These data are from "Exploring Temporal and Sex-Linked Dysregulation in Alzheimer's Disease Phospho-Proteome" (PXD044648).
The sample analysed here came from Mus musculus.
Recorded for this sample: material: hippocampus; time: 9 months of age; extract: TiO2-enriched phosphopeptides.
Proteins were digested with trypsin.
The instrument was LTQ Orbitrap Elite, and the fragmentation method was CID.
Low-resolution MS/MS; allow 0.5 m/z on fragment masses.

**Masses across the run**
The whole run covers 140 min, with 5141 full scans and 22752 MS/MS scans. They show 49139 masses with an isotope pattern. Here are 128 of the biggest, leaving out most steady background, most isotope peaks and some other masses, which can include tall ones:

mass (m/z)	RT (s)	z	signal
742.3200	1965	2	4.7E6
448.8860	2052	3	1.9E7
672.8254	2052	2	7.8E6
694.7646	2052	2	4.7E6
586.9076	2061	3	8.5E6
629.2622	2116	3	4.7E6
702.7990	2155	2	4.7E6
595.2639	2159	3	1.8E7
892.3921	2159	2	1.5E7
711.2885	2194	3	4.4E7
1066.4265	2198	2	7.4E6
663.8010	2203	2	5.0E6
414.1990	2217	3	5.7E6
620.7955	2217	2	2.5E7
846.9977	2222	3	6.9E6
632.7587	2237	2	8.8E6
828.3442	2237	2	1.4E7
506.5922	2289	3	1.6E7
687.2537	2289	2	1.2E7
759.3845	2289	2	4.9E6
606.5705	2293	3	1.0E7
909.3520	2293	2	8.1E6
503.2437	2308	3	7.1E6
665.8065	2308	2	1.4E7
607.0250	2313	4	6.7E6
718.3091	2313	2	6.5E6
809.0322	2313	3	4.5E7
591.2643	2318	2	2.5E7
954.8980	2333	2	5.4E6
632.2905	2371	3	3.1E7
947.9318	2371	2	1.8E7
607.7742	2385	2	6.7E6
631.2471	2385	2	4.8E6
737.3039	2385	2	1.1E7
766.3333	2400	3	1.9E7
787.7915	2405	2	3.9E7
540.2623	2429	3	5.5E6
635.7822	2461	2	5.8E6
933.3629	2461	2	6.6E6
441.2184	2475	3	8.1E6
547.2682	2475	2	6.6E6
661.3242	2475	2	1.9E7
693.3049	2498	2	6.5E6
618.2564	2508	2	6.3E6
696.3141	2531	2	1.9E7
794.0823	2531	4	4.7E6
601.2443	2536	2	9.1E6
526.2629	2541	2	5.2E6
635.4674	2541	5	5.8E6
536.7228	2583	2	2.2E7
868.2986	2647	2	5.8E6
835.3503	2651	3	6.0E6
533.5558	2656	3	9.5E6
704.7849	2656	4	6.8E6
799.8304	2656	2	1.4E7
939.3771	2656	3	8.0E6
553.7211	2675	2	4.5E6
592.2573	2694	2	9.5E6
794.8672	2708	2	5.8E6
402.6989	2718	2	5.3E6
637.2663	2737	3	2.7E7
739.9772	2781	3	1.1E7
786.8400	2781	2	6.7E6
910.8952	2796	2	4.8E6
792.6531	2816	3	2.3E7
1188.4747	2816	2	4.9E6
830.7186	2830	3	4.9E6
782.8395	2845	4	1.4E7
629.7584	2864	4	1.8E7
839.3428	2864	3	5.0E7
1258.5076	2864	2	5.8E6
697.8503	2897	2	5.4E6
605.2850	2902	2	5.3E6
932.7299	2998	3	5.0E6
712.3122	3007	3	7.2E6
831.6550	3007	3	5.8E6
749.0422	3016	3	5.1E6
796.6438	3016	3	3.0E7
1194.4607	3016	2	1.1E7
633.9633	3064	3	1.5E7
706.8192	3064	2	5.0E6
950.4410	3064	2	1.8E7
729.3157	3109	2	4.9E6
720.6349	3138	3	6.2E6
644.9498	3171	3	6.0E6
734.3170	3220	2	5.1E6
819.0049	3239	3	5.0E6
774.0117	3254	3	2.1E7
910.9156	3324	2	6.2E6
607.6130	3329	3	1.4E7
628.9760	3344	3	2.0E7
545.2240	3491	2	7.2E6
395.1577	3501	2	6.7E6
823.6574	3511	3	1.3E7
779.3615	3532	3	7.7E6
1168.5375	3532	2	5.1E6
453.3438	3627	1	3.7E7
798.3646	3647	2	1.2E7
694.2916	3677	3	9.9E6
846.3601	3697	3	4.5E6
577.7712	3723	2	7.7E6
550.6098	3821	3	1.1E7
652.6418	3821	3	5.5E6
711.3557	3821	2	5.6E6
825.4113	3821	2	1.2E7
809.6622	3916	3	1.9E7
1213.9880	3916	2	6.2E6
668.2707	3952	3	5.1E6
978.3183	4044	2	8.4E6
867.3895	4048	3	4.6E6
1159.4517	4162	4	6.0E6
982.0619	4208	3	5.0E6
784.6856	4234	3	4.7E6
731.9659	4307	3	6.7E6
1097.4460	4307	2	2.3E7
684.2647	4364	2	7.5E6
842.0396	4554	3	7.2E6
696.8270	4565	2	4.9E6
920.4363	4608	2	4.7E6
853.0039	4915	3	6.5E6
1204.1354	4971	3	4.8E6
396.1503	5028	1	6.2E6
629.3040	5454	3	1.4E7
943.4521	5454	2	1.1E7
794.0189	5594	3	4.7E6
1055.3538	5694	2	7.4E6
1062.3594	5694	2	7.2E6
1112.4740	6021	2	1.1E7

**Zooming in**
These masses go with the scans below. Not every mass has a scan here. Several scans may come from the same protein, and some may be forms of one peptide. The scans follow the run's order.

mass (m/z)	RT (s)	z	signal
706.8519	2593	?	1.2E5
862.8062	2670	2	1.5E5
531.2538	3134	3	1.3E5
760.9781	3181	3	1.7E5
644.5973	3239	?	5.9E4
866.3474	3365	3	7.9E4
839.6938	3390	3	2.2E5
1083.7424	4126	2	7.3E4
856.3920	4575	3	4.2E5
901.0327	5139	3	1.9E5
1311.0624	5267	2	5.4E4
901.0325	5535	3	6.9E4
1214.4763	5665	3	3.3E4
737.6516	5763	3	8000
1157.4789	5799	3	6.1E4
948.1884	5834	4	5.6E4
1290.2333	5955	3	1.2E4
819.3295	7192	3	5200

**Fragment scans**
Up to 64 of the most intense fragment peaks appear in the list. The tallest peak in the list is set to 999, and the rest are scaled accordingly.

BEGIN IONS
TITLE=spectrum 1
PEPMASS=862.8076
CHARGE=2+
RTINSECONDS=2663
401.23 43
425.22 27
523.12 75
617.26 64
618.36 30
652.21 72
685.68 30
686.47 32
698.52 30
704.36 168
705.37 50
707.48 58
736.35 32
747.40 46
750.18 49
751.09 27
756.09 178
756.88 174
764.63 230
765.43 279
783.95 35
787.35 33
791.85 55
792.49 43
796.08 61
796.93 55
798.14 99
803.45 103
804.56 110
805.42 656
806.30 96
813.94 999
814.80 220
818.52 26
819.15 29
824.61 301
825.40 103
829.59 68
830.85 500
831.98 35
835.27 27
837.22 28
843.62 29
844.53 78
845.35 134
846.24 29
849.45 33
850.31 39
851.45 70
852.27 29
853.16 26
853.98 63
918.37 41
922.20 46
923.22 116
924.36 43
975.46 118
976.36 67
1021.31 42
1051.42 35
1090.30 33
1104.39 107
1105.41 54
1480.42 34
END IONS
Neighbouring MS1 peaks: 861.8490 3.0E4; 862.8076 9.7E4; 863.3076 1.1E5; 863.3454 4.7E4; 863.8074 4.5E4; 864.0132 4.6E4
Best match: SAS[Phospho]S[Phospho]GAEGDVSSEREP (confidence 60%); or S[Phospho]ASS[Phospho]GAEGDVSSEREP (confidence 20%); or S[Phospho]AS[Phospho]SGAEGDVSSEREP (confidence 15%)
The doubt is over which residue is modified.
Source protein: D-aminoacyl-tRNA deacylase 1 (Dtd1, Q9DD18)
Fragment matches for the first candidate: {"401.23": "y3", "523.12": "b6-H3PO4", "617.26": "y5", "618.36": "y5 M+1", "652.21": "b7-H3PO4", "686.47": "y6-H2O", "704.36": "y6", "705.37": "y6 M+1", "750.18": "b7", "751.09": "b7 M+1", "783.95": "y14^2", "803.45": "y7", "805.42": "b15^2", "813.94": "precursor-H3PO4^2", "853.98": "precursor-H2O^2", "918.37": "y8", "922.20": "b9", "923.22": "b10-H3PO4", "924.36": "b10-H3PO4 M+1", "975.46": "y9", "976.36": "y9 M+1", "1021.31": "b10", "1090.30": "b11-H2O", "1104.39": "y10", "1105.41": "y10 M+1", "1480.42": "b14"}

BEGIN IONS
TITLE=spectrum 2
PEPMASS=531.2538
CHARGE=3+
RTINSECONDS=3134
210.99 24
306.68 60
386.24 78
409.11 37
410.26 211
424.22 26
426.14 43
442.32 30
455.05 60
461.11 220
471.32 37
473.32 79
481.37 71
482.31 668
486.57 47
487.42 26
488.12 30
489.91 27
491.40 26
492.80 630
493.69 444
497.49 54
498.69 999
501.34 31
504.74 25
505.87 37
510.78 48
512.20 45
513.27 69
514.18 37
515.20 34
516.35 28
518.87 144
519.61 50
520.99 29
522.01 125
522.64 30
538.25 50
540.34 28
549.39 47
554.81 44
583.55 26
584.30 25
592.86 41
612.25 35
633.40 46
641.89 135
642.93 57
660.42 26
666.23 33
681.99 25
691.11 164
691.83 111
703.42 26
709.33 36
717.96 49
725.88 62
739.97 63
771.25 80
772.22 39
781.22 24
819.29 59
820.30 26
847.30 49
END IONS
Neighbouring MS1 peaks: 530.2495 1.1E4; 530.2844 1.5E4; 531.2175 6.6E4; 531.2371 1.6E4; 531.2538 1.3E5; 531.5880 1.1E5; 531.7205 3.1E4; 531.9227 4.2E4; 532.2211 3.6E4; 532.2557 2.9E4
Best match: LPVSSS[Phospho]TSNLHVDR (confidence 50%); or LPVSSSTS[Phospho]NLHVDR (confidence 30%); or LPVSSST[Phospho]SNLHVDR (confidence 10%); or LPVSS[Phospho]STSNLHVDR (confidence 5%)
The doubt is over which residue is modified.
Source protein: Tetratricopeptide repeat protein 7B (Ttc7b, E9Q6P5)
Fragment matches for the first candidate: {"461.11": "y13-H3PO4^3 or y12^3", "498.69": "precursor-H3PO4^3", "641.89": "y11^2", "660.42": "b13-H3PO4^2", "691.11": "y13-H3PO4^2 or y12^2"}

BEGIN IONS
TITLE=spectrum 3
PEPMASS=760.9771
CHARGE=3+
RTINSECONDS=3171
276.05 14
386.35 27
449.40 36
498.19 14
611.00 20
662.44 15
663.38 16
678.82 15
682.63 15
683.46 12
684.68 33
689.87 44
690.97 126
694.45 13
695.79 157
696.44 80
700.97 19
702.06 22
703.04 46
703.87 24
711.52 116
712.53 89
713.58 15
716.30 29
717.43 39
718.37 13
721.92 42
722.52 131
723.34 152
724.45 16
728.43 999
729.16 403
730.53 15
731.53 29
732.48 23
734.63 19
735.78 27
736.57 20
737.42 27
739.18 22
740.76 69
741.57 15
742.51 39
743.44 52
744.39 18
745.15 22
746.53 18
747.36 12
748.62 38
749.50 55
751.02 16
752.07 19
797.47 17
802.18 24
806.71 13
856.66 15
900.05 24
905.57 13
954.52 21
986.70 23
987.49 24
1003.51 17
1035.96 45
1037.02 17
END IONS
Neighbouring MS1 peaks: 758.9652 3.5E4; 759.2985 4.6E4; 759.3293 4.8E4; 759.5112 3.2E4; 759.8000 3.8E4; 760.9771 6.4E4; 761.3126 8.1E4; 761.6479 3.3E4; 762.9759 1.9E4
Best match: LPSSSSEMGS[Phospho]QDGS[Phospho]PLRETR (confidence 80%); or other (confidence 20%)
Source protein: Glutathione hydrolase 7 (Ggt7, Q99JP7), if the peptide is right
Fragment matches: {"386.35": "y6^2", "449.40": "y8-H3PO4^2", "690.97": "y18^3 or y19-H3PO4^3", "728.43": "precursor-H3PO4^3", "748.62": "y13-H3PO4^2", "900.05": "y16-H3PO4^2", "954.52": "b18-H3PO4^2"}

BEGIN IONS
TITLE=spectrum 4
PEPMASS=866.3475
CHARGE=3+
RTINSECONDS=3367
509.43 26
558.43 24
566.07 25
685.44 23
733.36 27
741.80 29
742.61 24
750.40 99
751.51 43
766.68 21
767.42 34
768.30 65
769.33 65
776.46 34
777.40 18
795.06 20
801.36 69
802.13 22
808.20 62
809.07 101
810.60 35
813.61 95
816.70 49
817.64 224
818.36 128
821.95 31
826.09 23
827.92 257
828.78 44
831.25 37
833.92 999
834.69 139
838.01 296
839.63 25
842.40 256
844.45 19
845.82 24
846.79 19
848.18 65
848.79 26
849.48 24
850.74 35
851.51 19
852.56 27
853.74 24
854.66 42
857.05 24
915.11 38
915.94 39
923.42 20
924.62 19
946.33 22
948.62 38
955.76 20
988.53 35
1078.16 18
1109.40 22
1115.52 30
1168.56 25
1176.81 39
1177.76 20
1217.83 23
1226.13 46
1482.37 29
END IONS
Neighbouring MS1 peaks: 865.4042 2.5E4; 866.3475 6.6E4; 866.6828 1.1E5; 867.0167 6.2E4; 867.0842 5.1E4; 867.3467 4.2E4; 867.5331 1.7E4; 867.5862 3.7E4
Best match: S[Phospho]NSQC[Carbamidomethyl]DSHDEEIS[Phospho]PTPPNPVVK (confidence 65%); or SNS[Phospho]QC[Carbamidomethyl]DSHDEEIS[Phospho]PTPPNPVVK (confidence 25%); or SNSQC[Carbamidomethyl]DS[Phospho]HDEEIS[Phospho]PTPPNPVVK (confidence 5%)
The doubt is over which residue is modified.
Source protein: cAMP-dependent protein kinase type I-beta regulatory subunit (Prkar1b, P12849)
Fragment matches for the first candidate: {"509.43": "y10-H3PO4^2", "566.07": "y11-H3PO4^2", "685.44": "b11^2", "741.80": "b12^2", "750.40": "y7", "751.51": "y7 M+1", "776.46": "b13-H3PO4^2", "801.36": "y14^2", "833.92": "precursor-H3PO4^3", "842.40": "b7-NH3", "948.62": "y9", "1078.16": "b19-H3PO4^2", "1115.52": "y10", "1226.13": "b21^2", "1482.37": "b12"}

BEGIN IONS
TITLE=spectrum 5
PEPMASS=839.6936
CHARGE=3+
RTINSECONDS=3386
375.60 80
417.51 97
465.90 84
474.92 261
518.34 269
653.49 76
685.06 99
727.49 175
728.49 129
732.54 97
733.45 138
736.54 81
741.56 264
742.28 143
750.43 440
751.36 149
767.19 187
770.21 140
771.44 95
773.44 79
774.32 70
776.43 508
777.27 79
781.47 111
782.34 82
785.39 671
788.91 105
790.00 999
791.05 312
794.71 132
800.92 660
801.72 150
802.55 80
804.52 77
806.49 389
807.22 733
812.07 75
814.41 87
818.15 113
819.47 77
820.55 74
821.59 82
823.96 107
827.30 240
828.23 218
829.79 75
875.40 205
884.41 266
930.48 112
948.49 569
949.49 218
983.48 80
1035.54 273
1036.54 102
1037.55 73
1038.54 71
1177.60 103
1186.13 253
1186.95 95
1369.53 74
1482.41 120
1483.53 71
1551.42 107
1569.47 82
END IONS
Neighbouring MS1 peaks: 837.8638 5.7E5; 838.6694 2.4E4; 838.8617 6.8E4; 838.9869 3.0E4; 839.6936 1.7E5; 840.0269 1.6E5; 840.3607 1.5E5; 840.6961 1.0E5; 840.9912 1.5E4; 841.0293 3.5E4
Best match: SNS[Phospho]QC[Carbamidomethyl]DSHDEEISPTPPNPVVK (confidence 35%); or SNSQC[Carbamidomethyl]DS[Phospho]HDEEISPTPPNPVVK (confidence 30%); or S[Phospho]NSQC[Carbamidomethyl]DSHDEEISPTPPNPVVK (confidence 25%)
The doubt is over which residue is modified.
Source protein: cAMP-dependent protein kinase type I-beta regulatory subunit (Prkar1b, P12849)
Fragment matches for the first candidate: {"375.60": "y7^2", "474.92": "y9^2", "518.34": "y10^2", "653.49": "y6", "685.06": "b11^2", "736.54": "b13-H3PO4^2", "741.56": "b12^2", "750.43": "y7", "751.36": "y7 M+1", "776.43": "b13-H2O^2", "785.39": "b13^2", "807.22": "precursor-H3PO4^3", "829.79": "y15^2", "875.40": "b15-H2O^2", "884.41": "b15^2", "930.48": "y9-H2O", "948.49": "y9", "949.49": "y9 M+1", "1035.54": "y10", "1036.54": "y10 M+1", "1186.13": "b21^2", "1369.53": "b11", "1482.41": "b12", "1483.53": "b12 M+1", "1551.42": "b13-H2O", "1569.47": "b13"}

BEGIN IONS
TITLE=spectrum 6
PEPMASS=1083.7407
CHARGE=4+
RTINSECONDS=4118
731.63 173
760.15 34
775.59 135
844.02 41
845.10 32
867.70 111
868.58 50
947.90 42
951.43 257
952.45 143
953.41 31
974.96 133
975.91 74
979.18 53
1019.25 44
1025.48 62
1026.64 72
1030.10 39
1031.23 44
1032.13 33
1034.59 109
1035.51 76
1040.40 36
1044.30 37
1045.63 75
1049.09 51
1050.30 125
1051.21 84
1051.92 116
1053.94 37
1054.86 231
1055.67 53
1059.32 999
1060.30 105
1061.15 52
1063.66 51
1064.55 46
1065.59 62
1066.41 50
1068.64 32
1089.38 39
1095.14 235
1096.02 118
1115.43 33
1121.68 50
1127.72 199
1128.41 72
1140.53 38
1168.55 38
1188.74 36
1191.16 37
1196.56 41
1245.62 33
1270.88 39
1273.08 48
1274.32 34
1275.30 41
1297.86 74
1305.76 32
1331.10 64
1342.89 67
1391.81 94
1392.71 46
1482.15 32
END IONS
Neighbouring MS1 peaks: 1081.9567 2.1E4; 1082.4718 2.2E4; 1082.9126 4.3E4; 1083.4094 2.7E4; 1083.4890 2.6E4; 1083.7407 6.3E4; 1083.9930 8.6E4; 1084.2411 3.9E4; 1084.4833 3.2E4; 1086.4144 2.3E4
Best match: KDVPLGPEDPKEEDGSFDYSDEDNKPLQGSQTS[Phospho]LDGTIK selected as M+1 (confidence 15%); or KDVPLGPEDPKEEDGSFDYS[Phospho]DEDNKPLQGSQTSLDGTIK selected as M+1 (confidence 10%); or KDVPLGPEDPKEEDGSFDYSDEDNKPLQGS[Phospho]QTSLDGTIK selected as M+1 (confidence 5%); or KDVPLGPEDPKEEDGSFDYSDEDNKPLQGSQTSLDGT[Phospho]IK selected as M+1 (confidence 5%); or other (confidence 65%)
The doubt is over which residue is modified.
Source protein: Neurofascin (Nfasc, Q810U3), if the peptide is right
Fragment matches for the first candidate: {"775.59": "b14^2", "951.43": "b9", "952.45": "b9 M+1", "1059.32": "precursor-H3PO4^4", "1063.66": "y19^2", "1127.72": "y30^3", "1168.55": "y11-H2O", "1188.74": "y21^2", "1305.76": "b12", "1391.81": "y25^2"}

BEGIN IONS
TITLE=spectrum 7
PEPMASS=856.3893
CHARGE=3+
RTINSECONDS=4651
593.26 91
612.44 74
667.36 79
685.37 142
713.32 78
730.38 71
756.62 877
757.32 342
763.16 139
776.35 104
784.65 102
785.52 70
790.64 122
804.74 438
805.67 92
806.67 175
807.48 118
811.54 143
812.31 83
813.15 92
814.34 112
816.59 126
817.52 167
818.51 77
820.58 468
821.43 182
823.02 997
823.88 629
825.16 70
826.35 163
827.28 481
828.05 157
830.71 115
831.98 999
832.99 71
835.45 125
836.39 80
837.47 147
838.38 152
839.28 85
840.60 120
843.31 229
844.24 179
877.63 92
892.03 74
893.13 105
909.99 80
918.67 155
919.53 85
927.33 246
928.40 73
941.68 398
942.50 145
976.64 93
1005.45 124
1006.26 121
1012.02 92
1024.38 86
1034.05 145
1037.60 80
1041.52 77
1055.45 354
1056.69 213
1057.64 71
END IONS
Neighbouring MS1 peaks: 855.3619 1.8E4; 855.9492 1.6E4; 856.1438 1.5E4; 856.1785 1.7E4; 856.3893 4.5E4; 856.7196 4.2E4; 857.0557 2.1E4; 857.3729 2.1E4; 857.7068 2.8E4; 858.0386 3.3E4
Best match: TQDGVALEIQPLNS[Phospho]QEGLDSEDK selected as M+1 (confidence 20%); or TQDGVALEIQPLNSQEGLDS[Phospho]EDK selected as M+1 (confidence 15%); or TQDGVALEIQPLN[Deamidated]SQEGLDS[Phospho]EDK (confidence 15%); or other (confidence 50%)
Source protein: Plasma membrane calcium-transporting ATPase 4 (Atp2b4, Q6Q477), if the peptide is right
Fragment matches for the first candidate: {"593.26": "y5", "667.36": "b7-H2O", "685.37": "b7", "756.62": "y13^2", "763.16": "y7", "814.34": "b8", "820.58": "y14^2", "927.33": "b9", "928.40": "b9 M+1", "941.68": "y16^2", "1055.45": "b10"}

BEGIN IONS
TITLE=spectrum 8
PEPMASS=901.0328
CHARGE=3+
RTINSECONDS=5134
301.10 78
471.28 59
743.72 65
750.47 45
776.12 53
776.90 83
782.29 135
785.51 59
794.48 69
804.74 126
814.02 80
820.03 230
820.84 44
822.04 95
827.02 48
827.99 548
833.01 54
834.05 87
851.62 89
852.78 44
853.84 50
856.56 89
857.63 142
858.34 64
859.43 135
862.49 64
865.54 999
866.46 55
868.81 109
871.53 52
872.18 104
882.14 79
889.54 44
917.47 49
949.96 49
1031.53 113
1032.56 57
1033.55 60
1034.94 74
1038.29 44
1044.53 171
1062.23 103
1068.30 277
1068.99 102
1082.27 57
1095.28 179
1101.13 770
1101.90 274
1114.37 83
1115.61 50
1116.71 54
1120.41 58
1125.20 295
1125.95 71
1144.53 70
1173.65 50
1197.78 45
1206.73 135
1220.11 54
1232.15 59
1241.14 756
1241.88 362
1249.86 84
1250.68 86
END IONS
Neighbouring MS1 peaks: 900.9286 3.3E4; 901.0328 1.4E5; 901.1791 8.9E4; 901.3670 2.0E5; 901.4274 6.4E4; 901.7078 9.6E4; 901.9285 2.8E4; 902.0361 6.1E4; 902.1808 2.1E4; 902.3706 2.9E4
Best match: DKEETEGNES[Phospho]SEATS[Phospho]PVNAIYSLA (confidence 30%); or DKEETEGNESS[Phospho]EATS[Phospho]PVNAIYSLA (confidence 25%); or DKEET[Phospho]EGNESSEATS[Phospho]PVNAIYSLA (confidence 20%); or other (confidence 25%)
The doubt is over which residue is modified.
Source protein: Neurofascin (Nfasc, Q810U3), if the peptide is right
Fragment matches for the first candidate: {"743.72": "b13^2", "794.48": "b14^2", "1068.30": "b19^2", "1114.37": "y10", "1125.20": "b20^2", "1206.73": "b21^2", "1241.14": "b22-H2O^2", "1249.86": "b22^2"}

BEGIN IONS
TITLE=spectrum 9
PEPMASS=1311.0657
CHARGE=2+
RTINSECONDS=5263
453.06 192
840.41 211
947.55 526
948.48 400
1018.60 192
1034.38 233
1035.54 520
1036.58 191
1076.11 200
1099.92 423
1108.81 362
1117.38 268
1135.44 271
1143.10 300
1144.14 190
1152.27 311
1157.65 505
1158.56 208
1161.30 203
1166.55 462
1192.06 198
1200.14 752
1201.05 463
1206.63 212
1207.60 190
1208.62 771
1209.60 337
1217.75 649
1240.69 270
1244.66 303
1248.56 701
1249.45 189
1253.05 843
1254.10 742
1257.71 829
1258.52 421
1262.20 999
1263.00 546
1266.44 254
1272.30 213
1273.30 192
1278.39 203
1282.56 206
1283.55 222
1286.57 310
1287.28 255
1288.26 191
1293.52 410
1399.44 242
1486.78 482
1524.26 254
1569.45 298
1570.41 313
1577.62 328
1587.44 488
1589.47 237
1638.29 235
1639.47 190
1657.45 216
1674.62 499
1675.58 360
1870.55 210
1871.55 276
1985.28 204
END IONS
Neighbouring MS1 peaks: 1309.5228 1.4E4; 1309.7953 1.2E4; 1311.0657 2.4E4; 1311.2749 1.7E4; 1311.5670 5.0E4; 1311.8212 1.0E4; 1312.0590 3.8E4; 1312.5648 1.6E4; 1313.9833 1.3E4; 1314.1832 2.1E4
Best match: DKEETEGNES[Phospho]SEATSPVNAIYSLA (confidence 50%); or DKEET[Phospho]EGNESSEATSPVNAIYSLA (confidence 30%); or DKEETEGNESS[Phospho]EATSPVNAIYSLA (confidence 15%)
The doubt is over which residue is modified.
Source protein: Neurofascin (Nfasc, Q810U3)
Fragment matches for the first candidate: {"453.06": "y4", "947.55": "y9", "948.48": "y9 M+1", "1034.38": "y10", "1135.44": "y11", "1161.30": "b22-H3PO4^2", "1166.55": "b21^2", "1206.63": "y12", "1207.60": "y12 M+1", "1217.75": "b23-H3PO4^2", "1262.20": "precursor-H3PO4^2", "1286.57": "b11", "1486.78": "b13", "1569.45": "b14-H2O", "1587.44": "b14", "1589.47": "y15", "1657.45": "b15-NH3", "1674.62": "b15", "1675.58": "b15 M+1", "1870.55": "b17", "1871.55": "b17 M+1"}

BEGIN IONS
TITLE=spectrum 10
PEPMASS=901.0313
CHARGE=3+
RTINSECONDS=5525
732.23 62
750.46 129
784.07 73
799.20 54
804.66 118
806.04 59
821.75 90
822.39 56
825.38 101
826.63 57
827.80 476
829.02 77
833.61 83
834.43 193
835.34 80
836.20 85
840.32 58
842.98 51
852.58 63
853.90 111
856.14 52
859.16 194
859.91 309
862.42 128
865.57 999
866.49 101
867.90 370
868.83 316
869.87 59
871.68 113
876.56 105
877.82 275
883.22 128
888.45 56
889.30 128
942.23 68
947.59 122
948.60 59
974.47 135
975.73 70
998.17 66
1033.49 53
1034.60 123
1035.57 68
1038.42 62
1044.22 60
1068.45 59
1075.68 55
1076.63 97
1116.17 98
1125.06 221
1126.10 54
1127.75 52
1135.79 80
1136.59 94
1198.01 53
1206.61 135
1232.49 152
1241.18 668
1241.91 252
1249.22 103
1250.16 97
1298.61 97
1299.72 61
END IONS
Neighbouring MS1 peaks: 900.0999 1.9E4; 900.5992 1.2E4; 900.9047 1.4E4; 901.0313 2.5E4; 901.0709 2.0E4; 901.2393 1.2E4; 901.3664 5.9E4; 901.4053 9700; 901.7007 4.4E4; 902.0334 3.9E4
Best match: DKEETEGNES[Phospho]SEATS[Phospho]PVNAIYSLA (confidence 20%); or DKEETEGNES[Phospho]S[Phospho]EATSPVNAIYSLA (confidence 20%); or DKEETEGNESS[Phospho]EATS[Phospho]PVNAIYSLA (confidence 15%); or DKEETEGNES[Phospho]SEAT[Phospho]SPVNAIYSLA (confidence 10%); or other (confidence 35%)
The doubt is over which residue is modified.
Source protein: Neurofascin (Nfasc, Q810U3), if the peptide is right
Fragment matches for the first candidate: {"732.23": "b6", "877.82": "b15^2 or b16-H3PO4^2", "947.59": "y9", "948.60": "y9 M+1", "1068.45": "b19^2", "1125.06": "b20^2", "1206.61": "b21^2", "1241.18": "b22-H2O^2"}

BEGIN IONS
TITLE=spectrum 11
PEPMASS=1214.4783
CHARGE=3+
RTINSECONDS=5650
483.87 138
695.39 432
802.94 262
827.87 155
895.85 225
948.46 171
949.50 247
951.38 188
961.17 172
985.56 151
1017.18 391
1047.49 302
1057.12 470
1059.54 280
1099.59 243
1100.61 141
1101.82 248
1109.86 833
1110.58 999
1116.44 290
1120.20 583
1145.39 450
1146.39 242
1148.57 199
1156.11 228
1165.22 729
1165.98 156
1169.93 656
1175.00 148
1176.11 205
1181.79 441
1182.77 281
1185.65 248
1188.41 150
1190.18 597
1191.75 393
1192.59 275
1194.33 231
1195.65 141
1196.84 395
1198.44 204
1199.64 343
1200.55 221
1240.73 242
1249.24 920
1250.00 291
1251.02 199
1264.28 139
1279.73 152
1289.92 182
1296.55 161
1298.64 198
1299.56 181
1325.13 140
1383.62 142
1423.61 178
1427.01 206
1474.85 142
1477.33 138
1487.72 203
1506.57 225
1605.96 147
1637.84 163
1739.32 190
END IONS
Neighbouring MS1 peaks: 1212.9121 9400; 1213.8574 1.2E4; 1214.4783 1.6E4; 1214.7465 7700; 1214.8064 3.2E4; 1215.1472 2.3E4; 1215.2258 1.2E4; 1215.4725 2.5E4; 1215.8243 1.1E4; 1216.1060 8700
Best match: [Gln->pyro-Glu]-QQES[Phospho]DDS[Phospho]LVDYGEGGEGQFNEDGSFIGQYTVK (confidence 85%); or other (confidence 15%)
Source protein: Neurofascin (Nfasc, Q810U3)
Fragment matches: {"695.39": "y6", "802.94": "y14^2", "895.85": "y16^2", "1017.18": "y19^2", "1047.49": "b9-H3PO4", "1099.59": "y10", "1100.61": "y10 M+1", "1109.86": "y21^2", "1145.39": "b9", "1146.39": "b9 M+1", "1181.79": "precursor-H3PO4^3", "1191.75": "y22^2", "1249.24": "y23^2", "1298.64": "y24^2", "1423.61": "b11", "1739.32": "b31-H2O^2"}

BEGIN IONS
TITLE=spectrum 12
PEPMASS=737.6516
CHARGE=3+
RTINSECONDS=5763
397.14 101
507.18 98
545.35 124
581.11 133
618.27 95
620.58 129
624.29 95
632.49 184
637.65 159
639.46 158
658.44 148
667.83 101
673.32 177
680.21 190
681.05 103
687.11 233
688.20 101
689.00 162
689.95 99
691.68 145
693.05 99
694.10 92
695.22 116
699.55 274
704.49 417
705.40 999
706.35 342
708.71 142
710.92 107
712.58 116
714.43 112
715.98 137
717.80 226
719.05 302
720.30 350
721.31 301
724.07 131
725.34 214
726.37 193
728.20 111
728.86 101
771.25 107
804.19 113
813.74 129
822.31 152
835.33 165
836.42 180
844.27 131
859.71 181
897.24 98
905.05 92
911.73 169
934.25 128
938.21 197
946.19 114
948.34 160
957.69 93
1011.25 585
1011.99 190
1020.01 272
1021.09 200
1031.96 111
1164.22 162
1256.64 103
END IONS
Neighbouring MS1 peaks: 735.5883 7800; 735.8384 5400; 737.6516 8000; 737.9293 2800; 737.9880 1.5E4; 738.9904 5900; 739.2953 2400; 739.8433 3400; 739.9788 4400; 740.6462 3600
Best match: TAFDDAIAELDTLNEDSY[Phospho]K (confidence 50%); or TAFDDAIAELDTLNEDS[Phospho]YK (confidence 35%)
The doubt is over which residue is modified.
Source protein: 14-3-3 protein gamma (Ywhag, P61982)
Fragment matches for the first candidate: {"632.49": "b12^2", "639.46": "y10^2", "689.00": "b13^2", "835.33": "y6", "911.73": "b17^2", "948.34": "y7", "1020.01": "y17^2"}

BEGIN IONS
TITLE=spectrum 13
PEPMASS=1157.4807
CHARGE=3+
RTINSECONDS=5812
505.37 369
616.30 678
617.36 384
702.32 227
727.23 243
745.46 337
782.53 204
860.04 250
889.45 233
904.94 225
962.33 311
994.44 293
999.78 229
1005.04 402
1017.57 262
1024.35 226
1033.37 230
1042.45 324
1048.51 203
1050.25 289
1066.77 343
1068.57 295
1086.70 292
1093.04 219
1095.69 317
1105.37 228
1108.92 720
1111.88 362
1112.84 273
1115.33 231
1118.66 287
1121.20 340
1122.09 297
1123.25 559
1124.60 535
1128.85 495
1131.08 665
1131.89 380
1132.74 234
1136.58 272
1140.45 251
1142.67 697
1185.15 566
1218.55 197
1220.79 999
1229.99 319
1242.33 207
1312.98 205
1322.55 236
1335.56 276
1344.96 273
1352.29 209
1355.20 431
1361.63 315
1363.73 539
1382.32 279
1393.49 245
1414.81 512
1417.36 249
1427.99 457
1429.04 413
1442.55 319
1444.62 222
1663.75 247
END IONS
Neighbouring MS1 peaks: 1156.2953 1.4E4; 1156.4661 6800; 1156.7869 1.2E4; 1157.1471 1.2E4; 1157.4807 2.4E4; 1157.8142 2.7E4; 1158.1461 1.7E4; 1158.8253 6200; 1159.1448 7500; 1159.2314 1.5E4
Best match: DTVNN[Deamidated]VDTSSSDFT[Phospho]MLQEMEEASLEPENEK (confidence 10%); or DTVN[Deamidated]NVDTSSSDFT[Phospho]MLQEMEEASLEPENEK (confidence 10%); or DTVNNVDTSSSDFT[Phospho]MLQ[Deamidated]EMEEASLEPENEK (confidence 10%); or DTVNNVDTSSS[Phospho]DFTMLQEMEEASLEPENEK selected as M+1 (confidence 10%); or other (confidence 60%)
Source protein: Scaffold attachment factor B1 (Safb, D3YXK2), if the peptide is right
Fragment matches for the first candidate: {"616.30": "y5", "727.23": "y6-H2O", "745.46": "y6", "904.94": "b16^2", "1024.35": "b18-H2O^2", "1033.37": "b18^2", "1050.25": "b19-H3PO4^2", "1124.60": "precursor-H3PO4^3", "1218.55": "b12-H2O", "1363.73": "b24^2", "1427.99": "b25^2 or b26-H3PO4^2"}

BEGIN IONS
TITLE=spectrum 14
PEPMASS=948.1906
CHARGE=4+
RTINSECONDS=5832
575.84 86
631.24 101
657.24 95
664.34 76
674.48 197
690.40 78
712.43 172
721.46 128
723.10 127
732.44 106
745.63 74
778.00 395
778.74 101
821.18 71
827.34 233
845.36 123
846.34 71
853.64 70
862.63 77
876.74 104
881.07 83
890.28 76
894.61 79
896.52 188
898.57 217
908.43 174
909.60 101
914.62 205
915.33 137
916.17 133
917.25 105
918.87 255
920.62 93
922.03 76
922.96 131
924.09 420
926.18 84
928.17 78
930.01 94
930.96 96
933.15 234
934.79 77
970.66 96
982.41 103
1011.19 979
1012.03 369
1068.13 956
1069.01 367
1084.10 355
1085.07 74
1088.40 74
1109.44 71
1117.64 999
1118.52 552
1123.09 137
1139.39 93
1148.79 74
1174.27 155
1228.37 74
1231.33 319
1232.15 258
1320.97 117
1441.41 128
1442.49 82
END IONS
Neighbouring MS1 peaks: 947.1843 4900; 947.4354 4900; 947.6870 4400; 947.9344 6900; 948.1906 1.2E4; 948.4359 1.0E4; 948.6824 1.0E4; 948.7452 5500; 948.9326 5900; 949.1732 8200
Best match: ELEQMDVSS[Phospho]EVNIVNPFALEPTTLDNEDSDTKK selected as M+2 (confidence 50%); or ELEQMDVS[Phospho]SEVNIVNPFALEPTTLDNEDSDTKK selected as M+2 (confidence 35%); or other (confidence 15%)
The doubt is over which residue is modified.
Source protein: Excitatory amino acid transporter 3 (Slc1a1, P51906)
Fragment matches for the first candidate: {"631.24": "b5", "674.48": "y18^3", "732.44": "y13^2", "745.63": "y20^3", "778.00": "b13^2", "821.18": "y22^3", "827.34": "b7-H2O or b14^2", "845.36": "b7", "846.34": "b7 M+1", "853.64": "y15^2", "915.33": "b8-NH3", "924.09": "b16-H2O^2", "933.15": "b16^2", "1011.19": "y18^2", "1068.13": "y19^2", "1117.64": "y20^2", "1174.27": "y21^2", "1228.37": "b10", "1231.33": "y22^2", "1441.41": "b12", "1442.49": "b12 M+1"}

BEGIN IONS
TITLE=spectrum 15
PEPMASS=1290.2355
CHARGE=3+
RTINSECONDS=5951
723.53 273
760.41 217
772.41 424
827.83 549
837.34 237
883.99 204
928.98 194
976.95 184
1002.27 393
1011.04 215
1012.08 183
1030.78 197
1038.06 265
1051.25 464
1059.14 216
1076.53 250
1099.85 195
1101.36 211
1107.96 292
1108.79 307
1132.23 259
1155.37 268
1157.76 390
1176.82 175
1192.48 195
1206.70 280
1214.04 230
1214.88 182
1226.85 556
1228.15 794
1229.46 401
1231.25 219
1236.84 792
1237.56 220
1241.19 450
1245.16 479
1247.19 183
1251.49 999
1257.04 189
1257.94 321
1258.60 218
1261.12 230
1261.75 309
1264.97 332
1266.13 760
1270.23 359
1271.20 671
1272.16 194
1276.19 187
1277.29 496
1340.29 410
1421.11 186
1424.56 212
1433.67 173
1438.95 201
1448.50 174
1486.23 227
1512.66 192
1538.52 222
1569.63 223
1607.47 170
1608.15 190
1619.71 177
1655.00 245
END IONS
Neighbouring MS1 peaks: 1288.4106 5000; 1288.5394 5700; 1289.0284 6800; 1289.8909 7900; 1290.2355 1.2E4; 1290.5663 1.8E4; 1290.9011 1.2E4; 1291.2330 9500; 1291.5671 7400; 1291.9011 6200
Best match: ELEQMDVS[Phospho]SEVNIVNPFALEPTTLDNEDS[Phospho]DTKK selected as M+1 (confidence 25%); or ELEQMDVSS[Phospho]EVNIVNPFALEPTTLDNEDS[Phospho]DTKK selected as M+1 (confidence 20%); or ELEQMDVS[Phospho]SEVNIVNPFALEPTTLDNEDSDT[Phospho]KK selected as M+1 (confidence 10%); or ELEQMDVSS[Phospho]EVNIVNPFALEPTTLDNEDSDT[Phospho]KK selected as M+1 (confidence 10%); or other (confidence 35%)
The doubt is over which residue is modified.
Source protein: Excitatory amino acid transporter 3 (Slc1a1, P51906), if the peptide is right
Fragment matches for the first candidate: {"772.41": "y20^3 or y13^2", "883.99": "b16-H3PO4^2", "928.98": "y16^2", "1002.27": "y17^2 or y18-H3PO4^2", "1051.25": "y18^2", "1059.14": "y19-H3PO4^2", "1107.96": "y19^2", "1157.76": "y20^2", "1214.04": "y21^2", "1229.46": "b11-H3PO4", "1247.19": "y32^3", "1271.20": "y22^2", "1424.56": "b12-NH3", "1512.66": "y26^2 or y27-H3PO4^2"}

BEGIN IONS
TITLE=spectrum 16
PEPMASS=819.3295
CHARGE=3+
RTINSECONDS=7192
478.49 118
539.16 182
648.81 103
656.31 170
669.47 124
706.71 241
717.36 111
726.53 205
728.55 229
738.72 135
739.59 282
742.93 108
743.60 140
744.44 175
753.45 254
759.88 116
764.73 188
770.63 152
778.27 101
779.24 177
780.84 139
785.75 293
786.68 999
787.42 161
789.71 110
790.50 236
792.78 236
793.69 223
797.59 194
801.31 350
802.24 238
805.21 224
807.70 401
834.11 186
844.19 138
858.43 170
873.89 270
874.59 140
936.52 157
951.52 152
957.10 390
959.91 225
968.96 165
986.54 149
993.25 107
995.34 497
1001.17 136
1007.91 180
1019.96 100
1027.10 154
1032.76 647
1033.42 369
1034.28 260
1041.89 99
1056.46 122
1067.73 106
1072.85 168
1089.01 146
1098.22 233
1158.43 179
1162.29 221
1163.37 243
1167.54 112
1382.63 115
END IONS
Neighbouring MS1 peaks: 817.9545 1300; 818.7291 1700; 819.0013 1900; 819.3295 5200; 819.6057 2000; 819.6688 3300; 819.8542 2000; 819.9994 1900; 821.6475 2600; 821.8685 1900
Best match: DNLTLWTSDSAGEEC[Carbamidomethyl]DAAEGAEN selected as M+1 (confidence 30%); or DNLTLWTSDSAGEEC[Carbamidomethyl]DAAEGAEN[Deamidated] (confidence 10%); or other (confidence 60%)
Source protein: 14-3-3 protein theta (Ywhaq, P68254), if the peptide is right
Fragment matches for the first candidate: {"936.52": "y9", "968.96": "b18^2", "1033.42": "b19^2", "1162.29": "b22^2"}

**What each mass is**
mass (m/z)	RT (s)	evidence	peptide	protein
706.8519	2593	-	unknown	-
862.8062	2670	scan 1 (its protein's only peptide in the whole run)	SAS[Phospho]S[Phospho]GAEGDVSSEREP (site uncertain)	Dtd1 (rests on one peptide)
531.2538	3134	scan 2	LPVSSS[Phospho]TSNLHVDR (site uncertain)	Ttc7b
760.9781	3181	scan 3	LPSSSSEMGS[Phospho]QDGS[Phospho]PLRETR (uncertain)	Ggt7, if the peptide is right
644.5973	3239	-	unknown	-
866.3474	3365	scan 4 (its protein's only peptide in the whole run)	S[Phospho]NSQC[Carbamidomethyl]DSHDEEIS[Phospho]PTPPNPVVK (site uncertain)	Prkar1b (rests on one peptide)
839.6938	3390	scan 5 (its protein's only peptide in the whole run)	SNS[Phospho]QC[Carbamidomethyl]DSHDEEISPTPPNPVVK (site uncertain)	Prkar1b (rests on one peptide)
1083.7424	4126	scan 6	KDVPLGPEDPKEEDGSFDYSDEDNKPLQGSQTS[Phospho]LDGTIK selected as M+1 (only a guess)	Nfasc, if the peptide is right
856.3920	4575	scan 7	TQDGVALEIQPLNS[Phospho]QEGLDSEDK selected as M+1 (only a guess)	Atp2b4, if the peptide is right
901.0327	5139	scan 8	DKEETEGNES[Phospho]SEATS[Phospho]PVNAIYSLA (only a guess)	Nfasc, if the peptide is right
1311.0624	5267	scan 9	DKEETEGNES[Phospho]SEATSPVNAIYSLA (site uncertain)	Nfasc
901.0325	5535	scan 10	DKEETEGNES[Phospho]SEATS[Phospho]PVNAIYSLA (only a guess)	Nfasc, if the peptide is right
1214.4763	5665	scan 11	[Gln->pyro-Glu]-QQES[Phospho]DDS[Phospho]LVDYGEGGEGQFNEDGSFIGQYTVK	Nfasc
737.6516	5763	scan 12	TAFDDAIAELDTLNEDSY[Phospho]K (site uncertain)	Ywhag
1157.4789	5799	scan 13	DTVNN[Deamidated]VDTSSSDFT[Phospho]MLQEMEEASLEPENEK (only a guess)	Safb, if the peptide is right
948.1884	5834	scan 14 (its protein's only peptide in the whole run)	ELEQMDVSS[Phospho]EVNIVNPFALEPTTLDNEDSDTKK selected as M+2 (site uncertain)	Slc1a1 (rests on one peptide)
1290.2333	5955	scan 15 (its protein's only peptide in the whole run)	ELEQMDVS[Phospho]SEVNIVNPFALEPTTLDNEDS[Phospho]DTKK selected as M+1 (only a guess)	Slc1a1, if the peptide is right (rests on one peptide)
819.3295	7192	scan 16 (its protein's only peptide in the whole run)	DNLTLWTSDSAGEEC[Carbamidomethyl]DAAEGAEN selected as M+1 (only a guess)	Ywhaq, if the peptide is right (rests on one peptide)

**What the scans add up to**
- Scans 9 and 11: 2 peptides of Neurofascin (Nfasc, Q810U3). These scans cover residues 1184-1215 and 1217-1240 of its 1240 residues. Scans 6, 8 and 10 may belong here too.